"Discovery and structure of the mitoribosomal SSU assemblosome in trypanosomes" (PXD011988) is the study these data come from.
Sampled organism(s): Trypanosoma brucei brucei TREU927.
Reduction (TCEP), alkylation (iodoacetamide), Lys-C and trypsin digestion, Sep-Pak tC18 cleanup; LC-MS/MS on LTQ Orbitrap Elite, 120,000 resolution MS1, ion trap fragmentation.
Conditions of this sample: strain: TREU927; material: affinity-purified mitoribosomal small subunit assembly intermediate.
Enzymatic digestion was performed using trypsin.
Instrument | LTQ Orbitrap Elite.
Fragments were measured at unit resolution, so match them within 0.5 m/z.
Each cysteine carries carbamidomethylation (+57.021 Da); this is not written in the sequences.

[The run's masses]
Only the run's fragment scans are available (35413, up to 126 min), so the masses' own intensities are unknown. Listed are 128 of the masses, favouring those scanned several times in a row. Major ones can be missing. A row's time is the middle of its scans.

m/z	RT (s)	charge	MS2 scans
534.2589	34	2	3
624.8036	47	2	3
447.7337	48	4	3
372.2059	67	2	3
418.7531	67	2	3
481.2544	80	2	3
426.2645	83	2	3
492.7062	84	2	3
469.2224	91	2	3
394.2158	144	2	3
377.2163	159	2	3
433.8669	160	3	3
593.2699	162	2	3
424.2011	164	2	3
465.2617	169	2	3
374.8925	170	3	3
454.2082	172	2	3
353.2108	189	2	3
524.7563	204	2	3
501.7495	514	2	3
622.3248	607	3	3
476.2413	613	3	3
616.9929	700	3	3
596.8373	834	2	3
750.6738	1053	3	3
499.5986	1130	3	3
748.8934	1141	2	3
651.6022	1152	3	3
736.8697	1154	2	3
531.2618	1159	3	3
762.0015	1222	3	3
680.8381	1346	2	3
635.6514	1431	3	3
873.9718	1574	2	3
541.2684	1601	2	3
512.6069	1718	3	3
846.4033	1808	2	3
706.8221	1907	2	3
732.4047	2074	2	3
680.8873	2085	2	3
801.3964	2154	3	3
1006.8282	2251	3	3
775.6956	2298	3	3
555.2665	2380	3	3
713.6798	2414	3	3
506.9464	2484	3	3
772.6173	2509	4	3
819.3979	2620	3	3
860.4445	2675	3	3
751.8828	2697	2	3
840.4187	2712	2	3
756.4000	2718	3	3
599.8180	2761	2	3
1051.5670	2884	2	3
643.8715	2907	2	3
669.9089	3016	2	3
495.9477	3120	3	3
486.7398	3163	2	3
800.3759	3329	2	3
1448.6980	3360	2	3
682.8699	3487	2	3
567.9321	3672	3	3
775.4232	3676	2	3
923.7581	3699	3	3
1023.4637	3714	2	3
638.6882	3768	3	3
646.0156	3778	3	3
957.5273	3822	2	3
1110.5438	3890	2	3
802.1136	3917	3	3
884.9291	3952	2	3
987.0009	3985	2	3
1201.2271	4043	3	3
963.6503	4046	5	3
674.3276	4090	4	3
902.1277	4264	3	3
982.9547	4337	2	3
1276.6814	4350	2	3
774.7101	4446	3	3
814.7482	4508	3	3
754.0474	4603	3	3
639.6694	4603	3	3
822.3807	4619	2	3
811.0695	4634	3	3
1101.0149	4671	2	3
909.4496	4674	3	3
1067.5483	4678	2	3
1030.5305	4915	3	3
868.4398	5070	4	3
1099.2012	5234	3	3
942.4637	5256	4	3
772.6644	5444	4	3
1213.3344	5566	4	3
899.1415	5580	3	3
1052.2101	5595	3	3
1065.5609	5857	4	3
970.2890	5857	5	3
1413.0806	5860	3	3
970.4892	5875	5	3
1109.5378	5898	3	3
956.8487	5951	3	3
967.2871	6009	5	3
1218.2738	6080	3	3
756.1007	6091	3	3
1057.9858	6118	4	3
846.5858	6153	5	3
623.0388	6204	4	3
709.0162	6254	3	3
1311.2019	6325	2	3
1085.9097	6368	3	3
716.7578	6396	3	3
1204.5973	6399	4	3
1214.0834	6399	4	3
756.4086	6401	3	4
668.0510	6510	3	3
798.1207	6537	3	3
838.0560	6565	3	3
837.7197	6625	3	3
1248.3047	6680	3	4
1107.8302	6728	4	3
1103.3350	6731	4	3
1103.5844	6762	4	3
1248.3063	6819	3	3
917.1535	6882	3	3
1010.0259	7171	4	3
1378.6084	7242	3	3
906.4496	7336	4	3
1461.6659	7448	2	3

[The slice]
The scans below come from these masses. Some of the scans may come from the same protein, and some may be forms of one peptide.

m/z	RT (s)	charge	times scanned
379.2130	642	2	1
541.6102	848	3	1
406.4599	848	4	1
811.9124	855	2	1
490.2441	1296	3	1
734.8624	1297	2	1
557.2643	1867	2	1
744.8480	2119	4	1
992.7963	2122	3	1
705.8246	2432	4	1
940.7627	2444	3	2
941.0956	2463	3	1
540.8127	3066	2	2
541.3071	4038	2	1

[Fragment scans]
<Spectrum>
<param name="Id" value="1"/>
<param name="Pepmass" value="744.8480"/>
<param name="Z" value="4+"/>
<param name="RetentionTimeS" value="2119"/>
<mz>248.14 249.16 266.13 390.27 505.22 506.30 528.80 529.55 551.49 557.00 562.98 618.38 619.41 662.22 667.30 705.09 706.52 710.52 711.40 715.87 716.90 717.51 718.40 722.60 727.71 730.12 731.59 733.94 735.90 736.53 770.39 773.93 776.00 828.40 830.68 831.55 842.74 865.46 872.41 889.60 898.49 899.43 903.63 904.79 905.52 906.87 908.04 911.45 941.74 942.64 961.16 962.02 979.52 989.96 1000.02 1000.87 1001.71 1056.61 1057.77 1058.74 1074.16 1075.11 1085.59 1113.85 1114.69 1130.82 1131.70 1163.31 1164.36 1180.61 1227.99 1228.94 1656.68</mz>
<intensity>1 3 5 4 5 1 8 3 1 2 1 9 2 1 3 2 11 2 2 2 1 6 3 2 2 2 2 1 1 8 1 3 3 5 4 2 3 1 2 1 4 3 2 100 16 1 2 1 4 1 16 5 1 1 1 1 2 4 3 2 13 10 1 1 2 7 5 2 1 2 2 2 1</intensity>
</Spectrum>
Candidate: HQPCEVGGLWEHCTNDPEIVLDSKR (prob. 99%)
Matched peaks:
- 249.16: b2-NH3
- 266.13: b2
- 390.27: y3
- 528.80: y9++
- 618.38: y5
- 619.41: y5 M+1
- 715.87: b12++
- 717.51: y6
- 718.40: y6 M+1
- 773.93: y13++
- 776.00: y20+++
- 830.68: y7
- 831.55: y7 M+1
- 842.74: y14++
- 904.79: y23+++
- 961.16: b16++
- 1074.16: b18++

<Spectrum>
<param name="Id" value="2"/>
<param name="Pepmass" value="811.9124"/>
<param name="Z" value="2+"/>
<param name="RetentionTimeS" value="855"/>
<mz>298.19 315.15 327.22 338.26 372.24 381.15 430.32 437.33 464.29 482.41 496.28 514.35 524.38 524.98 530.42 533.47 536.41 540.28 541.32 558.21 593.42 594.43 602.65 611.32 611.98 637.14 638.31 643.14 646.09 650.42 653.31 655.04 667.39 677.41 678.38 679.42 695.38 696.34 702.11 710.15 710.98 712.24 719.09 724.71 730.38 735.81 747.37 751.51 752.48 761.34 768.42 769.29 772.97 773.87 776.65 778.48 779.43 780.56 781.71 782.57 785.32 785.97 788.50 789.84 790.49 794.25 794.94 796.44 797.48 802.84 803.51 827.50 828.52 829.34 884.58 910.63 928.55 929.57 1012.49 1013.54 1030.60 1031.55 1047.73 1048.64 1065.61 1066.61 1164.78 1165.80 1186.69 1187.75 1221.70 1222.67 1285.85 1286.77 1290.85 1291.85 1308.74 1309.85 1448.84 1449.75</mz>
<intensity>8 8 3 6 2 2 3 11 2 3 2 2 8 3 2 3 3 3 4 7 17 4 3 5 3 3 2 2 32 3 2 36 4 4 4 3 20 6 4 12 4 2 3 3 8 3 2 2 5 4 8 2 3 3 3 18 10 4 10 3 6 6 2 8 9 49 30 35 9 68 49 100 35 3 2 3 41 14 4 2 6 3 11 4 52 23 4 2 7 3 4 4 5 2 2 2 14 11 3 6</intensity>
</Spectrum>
Candidate: WQSGVHTPHGVVYR (prob. 99%)
Matched peaks:
- 298.19: b2-NH3
- 315.15: b2
- 338.26: y2
- 437.33: y3
- 524.38: y9-H2O++
- 530.42: a5
- 536.41: y4
- 540.28: b5-H2O
- 541.32: b5-NH3
- 593.42: y5
- 594.43: y5 M+1
- 646.09: y12-H2O++
- 655.04: y12++
- 667.39: a6
- 677.41: b6-H2O
- 695.38: b6
- 696.34: b6 M+1
- 710.15: y13-H2O++
- 730.38: y6
- 768.42: a7
- 778.48: b7-H2O
- 796.44: b7
- 797.48: b7 M+1
- 802.84: prec-H2O++
- 827.50: y7
- 828.52: y7 M+1
- 910.63: y8-H2O
- 928.55: y8
- 929.57: y8 M+1
- 1012.49: b9-H2O
- 1030.60: b9
- 1031.55: b9 M+1
- 1065.61: y9
- 1066.61: y9 M+1
- 1164.78: y10
- 1165.80: y10 M+1
- 1186.69: b11
- 1187.75: b11 M+1
- 1221.70: y11
- 1308.74: y12
- 1309.85: y12 M+1
- 1448.84: b13

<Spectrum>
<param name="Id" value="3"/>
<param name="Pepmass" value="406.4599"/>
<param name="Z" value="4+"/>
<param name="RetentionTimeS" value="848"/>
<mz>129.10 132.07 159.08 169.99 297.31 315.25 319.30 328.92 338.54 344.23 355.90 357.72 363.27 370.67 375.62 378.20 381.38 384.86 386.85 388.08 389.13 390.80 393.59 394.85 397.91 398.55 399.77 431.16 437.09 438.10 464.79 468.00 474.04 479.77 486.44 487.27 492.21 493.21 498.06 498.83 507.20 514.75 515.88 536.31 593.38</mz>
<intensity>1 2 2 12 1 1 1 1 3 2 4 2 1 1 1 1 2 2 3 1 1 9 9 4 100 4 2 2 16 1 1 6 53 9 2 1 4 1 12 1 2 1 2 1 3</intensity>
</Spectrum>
Candidate: WQSGVHTPHGVVYR (prob. 99%)
Matched peaks:
- 169.99: y2++
- 437.09: y3 or y12+++
- 479.77: y13+++
- 515.88: b9++
- 593.38: y5

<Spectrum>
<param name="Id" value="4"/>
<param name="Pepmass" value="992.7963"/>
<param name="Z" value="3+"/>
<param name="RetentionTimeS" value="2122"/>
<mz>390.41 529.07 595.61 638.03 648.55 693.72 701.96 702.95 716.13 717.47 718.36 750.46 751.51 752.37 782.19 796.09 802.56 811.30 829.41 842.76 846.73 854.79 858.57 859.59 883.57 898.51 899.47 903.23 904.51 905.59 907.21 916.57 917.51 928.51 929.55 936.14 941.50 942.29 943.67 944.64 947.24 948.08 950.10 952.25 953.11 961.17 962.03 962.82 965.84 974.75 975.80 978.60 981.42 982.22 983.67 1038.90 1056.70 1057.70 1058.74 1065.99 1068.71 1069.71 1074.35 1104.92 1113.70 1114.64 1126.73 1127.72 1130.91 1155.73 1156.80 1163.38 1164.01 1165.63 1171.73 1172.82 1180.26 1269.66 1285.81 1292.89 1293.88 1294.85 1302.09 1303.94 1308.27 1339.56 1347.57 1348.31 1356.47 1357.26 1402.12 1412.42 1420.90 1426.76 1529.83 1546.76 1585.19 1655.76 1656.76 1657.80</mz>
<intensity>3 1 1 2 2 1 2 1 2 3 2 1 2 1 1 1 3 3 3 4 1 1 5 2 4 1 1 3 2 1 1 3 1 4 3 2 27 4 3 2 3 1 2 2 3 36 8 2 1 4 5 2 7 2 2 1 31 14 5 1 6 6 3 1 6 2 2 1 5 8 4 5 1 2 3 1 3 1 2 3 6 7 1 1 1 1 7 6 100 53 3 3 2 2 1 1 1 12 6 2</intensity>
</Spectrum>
The same neutral mass as scan 1, at another charge and at about the same time. Recurring here: that scan's b16++, y3 and y6.
Candidate: HQPCEVGGLWEHCTNDPEIVLDSKR (prob. 99%)
Matched peaks:
- 390.41: y3
- 717.47: y6
- 718.36: y6 M+1
- 941.50: y8-H2O or y24-H2O+++
- 961.17: b16++
- 978.60: b9
- 1056.70: y9 or y17++
- 1113.70: y19++
- 1180.26: b20++
- 1356.47: y23++

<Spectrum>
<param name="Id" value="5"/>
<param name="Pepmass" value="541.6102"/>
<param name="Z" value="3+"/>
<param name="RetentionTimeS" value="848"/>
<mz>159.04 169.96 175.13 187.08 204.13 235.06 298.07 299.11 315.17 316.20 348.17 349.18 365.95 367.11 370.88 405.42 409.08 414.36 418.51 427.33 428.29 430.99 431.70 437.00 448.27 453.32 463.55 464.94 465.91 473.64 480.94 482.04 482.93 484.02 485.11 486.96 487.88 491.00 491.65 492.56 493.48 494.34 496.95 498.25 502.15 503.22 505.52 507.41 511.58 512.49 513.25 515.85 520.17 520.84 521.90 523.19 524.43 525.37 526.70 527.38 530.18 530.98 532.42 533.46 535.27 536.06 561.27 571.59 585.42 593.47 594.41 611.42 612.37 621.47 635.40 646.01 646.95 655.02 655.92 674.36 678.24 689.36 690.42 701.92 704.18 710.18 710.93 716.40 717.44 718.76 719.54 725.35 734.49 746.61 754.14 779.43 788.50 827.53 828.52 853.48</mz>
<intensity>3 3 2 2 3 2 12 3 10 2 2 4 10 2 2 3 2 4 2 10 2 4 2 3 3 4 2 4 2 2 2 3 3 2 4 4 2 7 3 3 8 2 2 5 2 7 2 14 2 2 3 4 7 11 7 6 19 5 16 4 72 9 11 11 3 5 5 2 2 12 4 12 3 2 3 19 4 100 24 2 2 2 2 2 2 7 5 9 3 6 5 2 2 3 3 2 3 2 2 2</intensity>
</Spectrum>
Same neutral mass as scan 2, at another charge and at about the same time. Shared peaks include scan 2's b2, y5, y7 and y12++.
Candidate: WQSGVHTPHGVVYR (prob. 99%)
Matched peaks:
- 175.13: y1
- 298.07: b2-NH3
- 315.17: b2
- 365.95: y6++
- 524.43: y9-H2O++
- 530.18: a5
- 593.47: y5
- 594.41: y5 M+1
- 611.42: y11++
- 646.01: y12-H2O++
- 655.02: y12++
- 827.53: y7

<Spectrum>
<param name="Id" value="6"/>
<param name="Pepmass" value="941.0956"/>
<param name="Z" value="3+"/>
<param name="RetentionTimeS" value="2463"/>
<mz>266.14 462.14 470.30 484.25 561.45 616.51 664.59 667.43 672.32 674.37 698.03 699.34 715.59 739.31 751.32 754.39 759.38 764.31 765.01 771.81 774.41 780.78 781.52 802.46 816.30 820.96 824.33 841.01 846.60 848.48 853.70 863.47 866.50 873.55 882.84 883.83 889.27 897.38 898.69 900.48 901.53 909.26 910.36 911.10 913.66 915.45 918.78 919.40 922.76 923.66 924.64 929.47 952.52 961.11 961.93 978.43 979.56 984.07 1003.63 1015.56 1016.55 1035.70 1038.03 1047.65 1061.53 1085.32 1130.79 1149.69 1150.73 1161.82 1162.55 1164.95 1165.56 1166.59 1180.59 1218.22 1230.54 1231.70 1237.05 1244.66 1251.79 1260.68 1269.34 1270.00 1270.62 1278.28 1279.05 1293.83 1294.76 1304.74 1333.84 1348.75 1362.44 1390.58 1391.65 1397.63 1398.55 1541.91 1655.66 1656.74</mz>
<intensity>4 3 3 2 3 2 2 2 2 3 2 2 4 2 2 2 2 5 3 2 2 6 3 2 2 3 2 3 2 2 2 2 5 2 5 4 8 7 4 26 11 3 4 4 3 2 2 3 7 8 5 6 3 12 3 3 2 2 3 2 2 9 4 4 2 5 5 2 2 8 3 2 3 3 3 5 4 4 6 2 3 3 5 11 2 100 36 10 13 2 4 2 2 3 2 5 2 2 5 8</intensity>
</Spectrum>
Candidate: HQPCEVGGLWEHCTN(deam)DPEIVLDSK (prob. 40%); else HQPCEVGGLWEHCTNDPEIVLDSK with an M+1 precursor (prob. 30%); else HQ(deam)PCEVGGLWEHCTNDPEIVLDSK (prob. 5%); else something unlisted (prob. 25%)
Matched peaks under the best match:
- 561.45: y5
- 765.01: y13++
- 846.60: b14++
- 900.48: y8
- 901.53: y8 M+1
- 922.76: y15++
- 1130.79: y10
- 1231.70: y11
- 1270.00: y22-H2O++
- 1278.28: y22++
- 1293.83: b11
- 1294.76: b22++

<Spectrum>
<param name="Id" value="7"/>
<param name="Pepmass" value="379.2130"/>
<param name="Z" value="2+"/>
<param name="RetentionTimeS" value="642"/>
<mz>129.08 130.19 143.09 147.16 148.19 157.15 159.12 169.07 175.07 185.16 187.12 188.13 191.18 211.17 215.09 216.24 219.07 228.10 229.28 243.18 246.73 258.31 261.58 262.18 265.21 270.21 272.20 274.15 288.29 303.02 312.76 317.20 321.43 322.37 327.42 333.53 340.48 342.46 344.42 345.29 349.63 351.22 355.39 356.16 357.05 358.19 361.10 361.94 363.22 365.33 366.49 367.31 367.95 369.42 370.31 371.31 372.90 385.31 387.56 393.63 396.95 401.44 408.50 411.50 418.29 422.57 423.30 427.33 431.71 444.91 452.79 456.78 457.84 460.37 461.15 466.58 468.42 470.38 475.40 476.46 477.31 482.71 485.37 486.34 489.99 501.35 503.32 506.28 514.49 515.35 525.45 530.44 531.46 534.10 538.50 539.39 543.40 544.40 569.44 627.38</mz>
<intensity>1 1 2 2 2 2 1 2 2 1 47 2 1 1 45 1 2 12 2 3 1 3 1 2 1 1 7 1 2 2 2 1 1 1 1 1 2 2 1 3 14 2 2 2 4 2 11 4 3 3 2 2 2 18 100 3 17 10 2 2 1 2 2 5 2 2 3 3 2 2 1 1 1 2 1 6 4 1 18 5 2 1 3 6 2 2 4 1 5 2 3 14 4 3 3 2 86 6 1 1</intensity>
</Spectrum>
Candidate: DVGTIPR (prob. 98%)
Matched peaks:
- 187.12: a2
- 215.09: b2
- 370.31: prec-H2O++
- 385.31: y3
- 525.45: y5-H2O
- 543.40: y5
- 544.40: y5 M+1

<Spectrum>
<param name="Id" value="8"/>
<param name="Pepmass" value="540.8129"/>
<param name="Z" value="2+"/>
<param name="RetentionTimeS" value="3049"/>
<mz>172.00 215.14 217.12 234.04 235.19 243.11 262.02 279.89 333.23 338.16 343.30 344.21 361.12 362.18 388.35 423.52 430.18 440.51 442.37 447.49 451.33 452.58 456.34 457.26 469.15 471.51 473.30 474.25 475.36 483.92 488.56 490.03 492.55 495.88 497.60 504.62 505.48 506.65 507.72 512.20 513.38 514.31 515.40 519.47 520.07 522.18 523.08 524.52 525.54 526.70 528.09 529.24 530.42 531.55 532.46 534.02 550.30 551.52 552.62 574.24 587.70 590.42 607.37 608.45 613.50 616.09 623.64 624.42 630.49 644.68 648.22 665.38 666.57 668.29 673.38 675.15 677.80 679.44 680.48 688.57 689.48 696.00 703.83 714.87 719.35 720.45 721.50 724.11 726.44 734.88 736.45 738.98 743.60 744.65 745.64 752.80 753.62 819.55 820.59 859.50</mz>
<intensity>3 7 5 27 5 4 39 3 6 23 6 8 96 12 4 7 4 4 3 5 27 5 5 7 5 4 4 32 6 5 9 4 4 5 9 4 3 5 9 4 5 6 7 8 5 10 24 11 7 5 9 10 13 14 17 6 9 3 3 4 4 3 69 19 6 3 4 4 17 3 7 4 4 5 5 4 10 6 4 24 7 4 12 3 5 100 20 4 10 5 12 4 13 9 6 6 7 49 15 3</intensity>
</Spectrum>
Candidate: NFVLGVLYR (prob. 99%)
Matched peaks:
- 234.04: a2
- 262.02: b2
- 333.23: a3
- 338.16: y2
- 344.21: b3-NH3
- 361.12: b3
- 362.18: b3 M+1
- 451.33: y3
- 456.34: b4-H2O
- 457.26: b4-NH3
- 474.25: b4
- 475.36: b4 M+1
- 513.38: b5-H2O
- 514.31: b5-NH3
- 550.30: y4
- 607.37: y5
- 608.45: y5 M+1
- 630.49: b6
- 720.45: y6
- 721.50: y6 M+1
- 726.44: b7-NH3
- 743.60: b7
- 819.55: y7
- 820.59: y7 M+1

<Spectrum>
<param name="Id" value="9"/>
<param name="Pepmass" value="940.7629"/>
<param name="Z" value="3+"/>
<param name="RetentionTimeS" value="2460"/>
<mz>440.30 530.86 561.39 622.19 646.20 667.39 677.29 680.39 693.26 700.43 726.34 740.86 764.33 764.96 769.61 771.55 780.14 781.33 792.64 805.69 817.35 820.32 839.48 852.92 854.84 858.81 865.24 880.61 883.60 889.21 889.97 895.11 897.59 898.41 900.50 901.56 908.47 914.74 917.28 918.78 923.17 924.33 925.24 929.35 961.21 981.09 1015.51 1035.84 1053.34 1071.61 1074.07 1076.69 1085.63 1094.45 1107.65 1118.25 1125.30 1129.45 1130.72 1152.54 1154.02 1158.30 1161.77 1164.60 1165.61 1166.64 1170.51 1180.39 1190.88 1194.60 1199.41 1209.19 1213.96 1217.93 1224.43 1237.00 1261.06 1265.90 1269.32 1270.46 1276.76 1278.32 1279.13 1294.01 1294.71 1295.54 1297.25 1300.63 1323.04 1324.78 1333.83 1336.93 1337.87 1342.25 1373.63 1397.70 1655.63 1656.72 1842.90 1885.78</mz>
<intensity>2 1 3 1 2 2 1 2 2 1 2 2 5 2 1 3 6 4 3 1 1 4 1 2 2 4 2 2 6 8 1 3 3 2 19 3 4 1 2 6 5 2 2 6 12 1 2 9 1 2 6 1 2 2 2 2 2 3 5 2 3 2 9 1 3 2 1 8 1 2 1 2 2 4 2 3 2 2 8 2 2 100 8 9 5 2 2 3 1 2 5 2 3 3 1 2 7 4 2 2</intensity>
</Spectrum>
Against scan 1, the neutral mass is about 156.10 Da lighter. Recurring here: that scan's b16++ and b18++. Moved by the same mass, divided by the ion's charge: scan 1's y6 to 561.39 (y5 here), y14++ to 764.33 (y13++ here).
Candidate: HQPCEVGGLWEHCTNDPEIVLDSK (prob. 99%)
Matched peaks:
- 561.39: y5
- 764.33: y13++
- 865.24: b8
- 900.50: y8
- 901.56: y8 M+1
- 961.21: b16++
- 1035.84: y18++
- 1074.07: b18++
- 1129.45: y10
- 1130.72: b19++
- 1269.32: y22-H2O++
- 1278.32: y22++
- 1294.01: b22++
- 1337.87: b23++
- 1342.25: y23++

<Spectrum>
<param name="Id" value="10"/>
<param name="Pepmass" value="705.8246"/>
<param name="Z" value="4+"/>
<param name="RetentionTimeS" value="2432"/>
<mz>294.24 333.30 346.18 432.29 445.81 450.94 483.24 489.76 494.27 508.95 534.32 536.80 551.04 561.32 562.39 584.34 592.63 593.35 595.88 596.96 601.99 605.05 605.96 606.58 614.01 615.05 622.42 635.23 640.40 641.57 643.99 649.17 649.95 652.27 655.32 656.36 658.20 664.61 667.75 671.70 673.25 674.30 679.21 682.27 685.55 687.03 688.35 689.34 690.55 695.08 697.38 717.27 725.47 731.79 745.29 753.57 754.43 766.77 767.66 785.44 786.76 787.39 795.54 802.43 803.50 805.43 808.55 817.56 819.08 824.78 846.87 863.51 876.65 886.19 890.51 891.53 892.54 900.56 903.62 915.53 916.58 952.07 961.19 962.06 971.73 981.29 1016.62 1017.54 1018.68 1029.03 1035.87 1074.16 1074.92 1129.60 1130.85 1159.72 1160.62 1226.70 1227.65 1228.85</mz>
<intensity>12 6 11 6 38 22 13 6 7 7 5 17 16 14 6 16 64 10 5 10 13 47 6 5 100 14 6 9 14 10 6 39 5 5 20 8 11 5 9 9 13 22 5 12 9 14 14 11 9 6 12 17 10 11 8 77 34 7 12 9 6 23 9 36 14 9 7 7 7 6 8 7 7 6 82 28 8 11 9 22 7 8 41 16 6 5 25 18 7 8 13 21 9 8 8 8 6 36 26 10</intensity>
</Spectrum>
Same neutral mass as scan 9, in a different charge state and at about the same time. Recurring here: scan 9's b16++, b18++, b19++, y5, y8, y10 and y18++.
Candidate: HQPCEVGGLWEHCTNDPEIVLDSK (prob. 99%)
Matched peaks:
- 346.18: b3-NH3
- 450.94: y8++
- 489.76: b9++
- 561.32: y5
- 562.39: y5 M+1
- 652.27: b5
- 674.30: y6
- 785.44: y7-H2O
- 900.56: y8
- 903.62: b15++
- 952.07: b16-H2O++
- 961.19: b16++
- 1035.87: y18++
- 1074.16: b18++
- 1129.60: y10
- 1130.85: b19++

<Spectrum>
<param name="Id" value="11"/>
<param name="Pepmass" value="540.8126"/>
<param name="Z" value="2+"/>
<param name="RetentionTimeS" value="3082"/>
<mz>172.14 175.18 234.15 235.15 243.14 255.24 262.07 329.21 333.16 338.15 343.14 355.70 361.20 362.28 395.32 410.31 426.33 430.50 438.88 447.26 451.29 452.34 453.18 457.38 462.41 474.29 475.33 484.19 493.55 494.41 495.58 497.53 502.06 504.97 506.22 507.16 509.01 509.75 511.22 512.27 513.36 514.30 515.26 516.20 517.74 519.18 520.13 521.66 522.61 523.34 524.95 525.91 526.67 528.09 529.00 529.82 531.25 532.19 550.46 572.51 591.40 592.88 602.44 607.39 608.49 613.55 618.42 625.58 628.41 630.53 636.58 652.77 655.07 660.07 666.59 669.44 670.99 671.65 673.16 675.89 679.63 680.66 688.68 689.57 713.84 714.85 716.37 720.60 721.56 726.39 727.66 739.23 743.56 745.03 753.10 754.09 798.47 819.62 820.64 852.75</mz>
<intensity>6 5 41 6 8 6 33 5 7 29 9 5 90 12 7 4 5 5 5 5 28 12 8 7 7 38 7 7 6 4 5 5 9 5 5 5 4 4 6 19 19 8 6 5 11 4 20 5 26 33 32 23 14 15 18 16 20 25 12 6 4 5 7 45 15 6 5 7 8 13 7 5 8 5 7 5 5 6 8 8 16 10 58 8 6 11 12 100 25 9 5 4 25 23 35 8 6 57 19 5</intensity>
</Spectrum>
The same precursor as scan 8. Shared peaks include that scan's b6, b7, y2, y3, y4, y5, y6 and y7.
Candidate: NFVLGVLYR (prob. 99%)
Matched peaks:
- 175.18: y1
- 234.15: a2
- 262.07: b2
- 333.16: a3
- 338.15: y2
- 343.14: b3-H2O
- 361.20: b3
- 362.28: b3 M+1
- 451.29: y3
- 474.29: b4
- 475.33: b4 M+1
- 513.36: b5-H2O
- 531.25: b5
- 550.46: y4
- 607.39: y5
- 608.49: y5 M+1
- 630.53: b6
- 720.60: y6
- 721.56: y6 M+1
- 726.39: b7-NH3
- 743.56: b7
- 819.62: y7
- 820.64: y7 M+1

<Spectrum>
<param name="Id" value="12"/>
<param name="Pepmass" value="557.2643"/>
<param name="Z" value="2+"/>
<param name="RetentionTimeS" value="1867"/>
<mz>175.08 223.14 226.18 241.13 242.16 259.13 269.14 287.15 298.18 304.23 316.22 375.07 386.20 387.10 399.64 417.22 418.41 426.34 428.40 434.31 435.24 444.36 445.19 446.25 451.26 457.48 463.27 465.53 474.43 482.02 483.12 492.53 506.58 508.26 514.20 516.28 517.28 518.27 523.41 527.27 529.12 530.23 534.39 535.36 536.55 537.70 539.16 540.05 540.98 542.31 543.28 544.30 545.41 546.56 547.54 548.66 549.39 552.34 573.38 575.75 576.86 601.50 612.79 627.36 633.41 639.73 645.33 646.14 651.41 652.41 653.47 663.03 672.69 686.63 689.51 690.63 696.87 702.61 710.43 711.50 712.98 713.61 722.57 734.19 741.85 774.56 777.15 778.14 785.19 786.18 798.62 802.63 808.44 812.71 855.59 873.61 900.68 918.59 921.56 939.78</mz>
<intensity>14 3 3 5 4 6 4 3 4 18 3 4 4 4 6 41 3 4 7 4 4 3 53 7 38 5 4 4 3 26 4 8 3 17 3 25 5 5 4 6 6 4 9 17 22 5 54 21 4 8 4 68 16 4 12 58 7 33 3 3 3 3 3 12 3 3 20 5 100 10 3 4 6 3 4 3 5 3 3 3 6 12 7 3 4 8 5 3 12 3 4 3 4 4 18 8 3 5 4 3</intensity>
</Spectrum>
Candidate: EEGFVTFER (prob. 99%)
Matched peaks:
- 175.08: y1
- 241.13: b2-H2O
- 259.13: b2
- 287.15: y2-NH3
- 298.18: b3-H2O
- 304.23: y2
- 316.22: b3
- 445.19: b4-H2O
- 446.25: b4-H2O M+1
- 451.26: y3
- 463.27: b4
- 534.39: y4-H2O or a5
- 535.36: y4-NH3
- 544.30: b5-H2O
- 545.41: b5-H2O M+1
- 548.66: prec-H2O++
- 552.34: y4
- 633.41: y5-H2O
- 645.33: b6-H2O
- 646.14: b6-H2O M+1
- 651.41: y5
- 652.41: y5 M+1
- 855.59: y7

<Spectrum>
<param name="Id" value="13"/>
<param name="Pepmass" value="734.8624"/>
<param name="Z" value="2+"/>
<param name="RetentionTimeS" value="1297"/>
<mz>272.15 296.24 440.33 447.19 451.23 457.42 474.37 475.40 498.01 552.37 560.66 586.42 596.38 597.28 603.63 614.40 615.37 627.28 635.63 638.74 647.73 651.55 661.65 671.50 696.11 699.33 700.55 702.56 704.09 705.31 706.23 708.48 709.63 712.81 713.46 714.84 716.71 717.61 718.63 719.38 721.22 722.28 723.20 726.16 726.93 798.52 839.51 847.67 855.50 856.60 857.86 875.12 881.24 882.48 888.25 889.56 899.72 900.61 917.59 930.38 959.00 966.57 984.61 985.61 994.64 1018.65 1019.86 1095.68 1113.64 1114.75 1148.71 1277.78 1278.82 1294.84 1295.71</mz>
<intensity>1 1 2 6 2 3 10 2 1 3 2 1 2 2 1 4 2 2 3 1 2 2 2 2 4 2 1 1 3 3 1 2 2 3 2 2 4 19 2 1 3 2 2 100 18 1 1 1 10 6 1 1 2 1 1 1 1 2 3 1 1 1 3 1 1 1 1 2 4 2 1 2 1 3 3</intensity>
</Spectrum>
Relative to scan 12, the neutral mass is about 355.20 Da heavier. Recurring here: that scan's y4 and y7. Shifted by that mass: that scan's b2 to 614.40 (b5 here).
Candidate: QAREEGFVTFER (prob. 99%)
Matched peaks:
- 457.42: a4
- 552.37: y4
- 596.38: b5-H2O
- 614.40: b5
- 635.63: y10++
- 726.16: prec-H2O++
- 855.50: y7
- 856.60: y7 M+1
- 900.61: b8-NH3
- 917.59: b8
- 984.61: y8
- 985.61: y8 M+1
- 1113.64: y9
- 1114.75: y9 M+1
- 1294.84: b11
- 1295.71: b11 M+1

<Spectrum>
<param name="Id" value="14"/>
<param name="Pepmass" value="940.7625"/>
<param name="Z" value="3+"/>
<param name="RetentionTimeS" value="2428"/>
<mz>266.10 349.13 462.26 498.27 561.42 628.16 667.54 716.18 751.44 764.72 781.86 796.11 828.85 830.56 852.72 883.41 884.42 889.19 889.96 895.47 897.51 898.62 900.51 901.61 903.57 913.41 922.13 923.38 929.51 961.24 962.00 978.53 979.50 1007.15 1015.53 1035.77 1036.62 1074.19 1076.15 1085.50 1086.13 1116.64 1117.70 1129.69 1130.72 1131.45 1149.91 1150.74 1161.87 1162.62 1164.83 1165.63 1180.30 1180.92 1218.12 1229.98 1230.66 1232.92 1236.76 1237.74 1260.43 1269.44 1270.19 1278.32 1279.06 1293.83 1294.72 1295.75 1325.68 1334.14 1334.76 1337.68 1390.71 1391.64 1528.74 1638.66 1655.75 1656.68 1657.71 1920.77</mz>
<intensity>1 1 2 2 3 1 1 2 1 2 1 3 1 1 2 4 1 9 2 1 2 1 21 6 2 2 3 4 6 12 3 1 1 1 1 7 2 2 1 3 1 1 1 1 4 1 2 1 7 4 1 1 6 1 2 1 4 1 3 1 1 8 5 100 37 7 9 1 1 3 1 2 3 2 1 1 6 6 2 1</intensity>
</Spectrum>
The same precursor as scan 9. Recurring here: that scan's b16++, b19++, y5, y8, y13++, y18++ and y22++.
Candidate: HQPCEVGGLWEHCTNDPEIVLDSK (prob. 99%)
Matched peaks:
- 561.42: y5
- 716.18: b12++
- 764.72: y13++
- 796.11: b13++
- 883.41: y8-NH3
- 884.42: y8-NH3 M+1
- 889.19: y23-H2O+++
- 900.51: y8
- 901.61: y8 M+1
- 903.57: b15++
- 922.13: y15++
- 961.24: b16++
- 1035.77: y18++
- 1085.50: y19++
- 1130.72: b19++
- 1180.30: b20++
- 1230.66: y11
- 1236.76: b21++
- 1269.44: y22-H2O++
- 1278.32: y22++
- 1390.71: y12
- 1391.64: y12 M+1

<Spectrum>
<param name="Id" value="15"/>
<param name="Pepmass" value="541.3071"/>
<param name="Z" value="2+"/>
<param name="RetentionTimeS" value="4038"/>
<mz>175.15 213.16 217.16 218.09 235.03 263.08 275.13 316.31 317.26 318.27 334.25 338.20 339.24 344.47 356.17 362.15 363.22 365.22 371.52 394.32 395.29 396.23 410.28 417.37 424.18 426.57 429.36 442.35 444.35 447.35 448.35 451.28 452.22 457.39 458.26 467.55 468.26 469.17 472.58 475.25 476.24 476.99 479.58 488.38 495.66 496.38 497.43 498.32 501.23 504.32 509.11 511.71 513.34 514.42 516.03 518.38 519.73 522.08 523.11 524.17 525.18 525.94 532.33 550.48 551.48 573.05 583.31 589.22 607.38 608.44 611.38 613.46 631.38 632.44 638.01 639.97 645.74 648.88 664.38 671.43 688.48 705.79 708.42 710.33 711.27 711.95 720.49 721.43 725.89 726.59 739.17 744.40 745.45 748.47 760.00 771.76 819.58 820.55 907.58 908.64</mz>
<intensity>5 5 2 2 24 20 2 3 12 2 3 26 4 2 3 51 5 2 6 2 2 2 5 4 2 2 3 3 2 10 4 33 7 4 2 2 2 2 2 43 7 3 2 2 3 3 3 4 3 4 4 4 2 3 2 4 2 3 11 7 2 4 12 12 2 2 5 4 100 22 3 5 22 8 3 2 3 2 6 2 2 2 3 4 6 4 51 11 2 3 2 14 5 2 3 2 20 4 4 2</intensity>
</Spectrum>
Compared with scan 8, the neutral mass is about 0.99 Da heavier. Recurring here: scan 8's y2, y3, y4, y5, y6 and y7.
Candidate: N(deam)FVLGVLYR (prob. 99%)
Matched peaks:
- 175.15: y1
- 235.03: a2
- 263.08: b2
- 334.25: a3
- 338.20: y2
- 362.15: b3
- 363.22: b3 M+1
- 451.28: y3
- 452.22: y3 M+1
- 475.25: b4
- 476.24: b4 M+1
- 550.48: y4
- 551.48: y4 M+1
- 607.38: y5
- 608.44: y5 M+1
- 631.38: b6
- 632.44: b6 M+1
- 720.49: y6
- 721.43: y6 M+1
- 744.40: b7
- 745.45: b7 M+1
- 819.58: y7
- 820.55: y7 M+1
- 907.58: b8
- 908.64: b8 M+1

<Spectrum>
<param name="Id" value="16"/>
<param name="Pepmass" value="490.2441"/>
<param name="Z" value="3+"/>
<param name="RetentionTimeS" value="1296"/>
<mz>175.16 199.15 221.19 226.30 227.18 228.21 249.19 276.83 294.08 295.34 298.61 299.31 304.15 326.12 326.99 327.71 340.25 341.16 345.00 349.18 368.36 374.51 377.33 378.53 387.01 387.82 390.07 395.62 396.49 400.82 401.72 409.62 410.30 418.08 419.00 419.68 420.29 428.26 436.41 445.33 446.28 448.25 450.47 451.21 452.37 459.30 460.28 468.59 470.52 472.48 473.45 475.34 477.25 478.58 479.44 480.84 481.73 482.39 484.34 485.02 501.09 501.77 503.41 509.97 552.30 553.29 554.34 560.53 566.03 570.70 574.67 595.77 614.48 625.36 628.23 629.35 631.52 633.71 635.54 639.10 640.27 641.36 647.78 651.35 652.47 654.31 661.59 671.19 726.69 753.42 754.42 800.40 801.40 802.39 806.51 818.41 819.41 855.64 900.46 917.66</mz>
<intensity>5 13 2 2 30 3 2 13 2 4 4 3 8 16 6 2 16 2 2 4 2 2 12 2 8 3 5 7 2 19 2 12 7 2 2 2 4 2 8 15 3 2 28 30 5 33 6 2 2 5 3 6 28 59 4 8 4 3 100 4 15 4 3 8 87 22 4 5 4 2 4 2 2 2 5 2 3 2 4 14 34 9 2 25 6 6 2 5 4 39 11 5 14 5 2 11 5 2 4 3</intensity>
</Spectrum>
Against scan 12, the neutral mass is about 355.20 Da heavier. Recurring here: that scan's y1, y2, y3, y4 and y5. Shifted by that mass: scan 12's b4 to 818.41 (b7 here).
Candidate: QAREEGFVTFER (prob. 99%)
Matched peaks:
- 175.16: y1
- 276.83: y4++
- 304.15: y2
- 326.12: y5++
- 400.82: b7-H2O++
- 409.62: b7++
- 428.26: y7++
- 450.47: b8-H2O++
- 451.21: y3
- 452.37: y3 M+1
- 459.30: b8++
- 484.34: prec-H2O+++
- 509.97: b9++
- 552.30: y4
- 553.29: y4 M+1
- 651.35: y5
- 652.47: y5 M+1
- 818.41: b7
- 819.41: b7 M+1

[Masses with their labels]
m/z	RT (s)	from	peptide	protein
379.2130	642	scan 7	DVGTIPR	Uncharacterized protein (Q585A3)
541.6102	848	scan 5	WQSGVHTPHGVVYR	Uncharacterized protein (Q585A3)
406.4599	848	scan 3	WQSGVHTPHGVVYR	Uncharacterized protein (Q585A3)
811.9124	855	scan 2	WQSGVHTPHGVVYR	Uncharacterized protein (Q585A3)
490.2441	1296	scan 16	QAREEGFVTFER	Uncharacterized protein (Q585A3)
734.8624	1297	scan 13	QAREEGFVTFER	Uncharacterized protein (Q585A3)
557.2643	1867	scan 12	EEGFVTFER	Uncharacterized protein (Q585A3)
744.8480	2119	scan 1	HQPCEVGGLWEHCTNDPEIVLDSKR	Uncharacterized protein (Q585A3)
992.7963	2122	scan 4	HQPCEVGGLWEHCTNDPEIVLDSKR	Uncharacterized protein (Q585A3)
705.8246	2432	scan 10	HQPCEVGGLWEHCTNDPEIVLDSK	Uncharacterized protein (Q585A3)
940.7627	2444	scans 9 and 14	HQPCEVGGLWEHCTNDPEIVLDSK	Uncharacterized protein (Q585A3)
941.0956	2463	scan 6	HQPCEVGGLWEHCTN(deam)DPEIVLDSK (only a guess)	Uncharacterized protein (Q585A3), if the peptide is right
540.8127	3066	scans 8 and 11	NFVLGVLYR	Uncharacterized protein (Q585A3)
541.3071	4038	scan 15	N(deam)FVLGVLYR	Uncharacterized protein (Q585A3)

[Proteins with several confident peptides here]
- Scans 1, 2, 3, 4, 5, 7, 8, 9, 10, 11, 12, 13, 14, 15 and 16: 7 peptides of Uncharacterized protein (Tb06.3A7.1270, Q585A3). These scans cover residues 53-66, 98-138 and 146-157 of its 302 residues. Scan 6 may belong here too.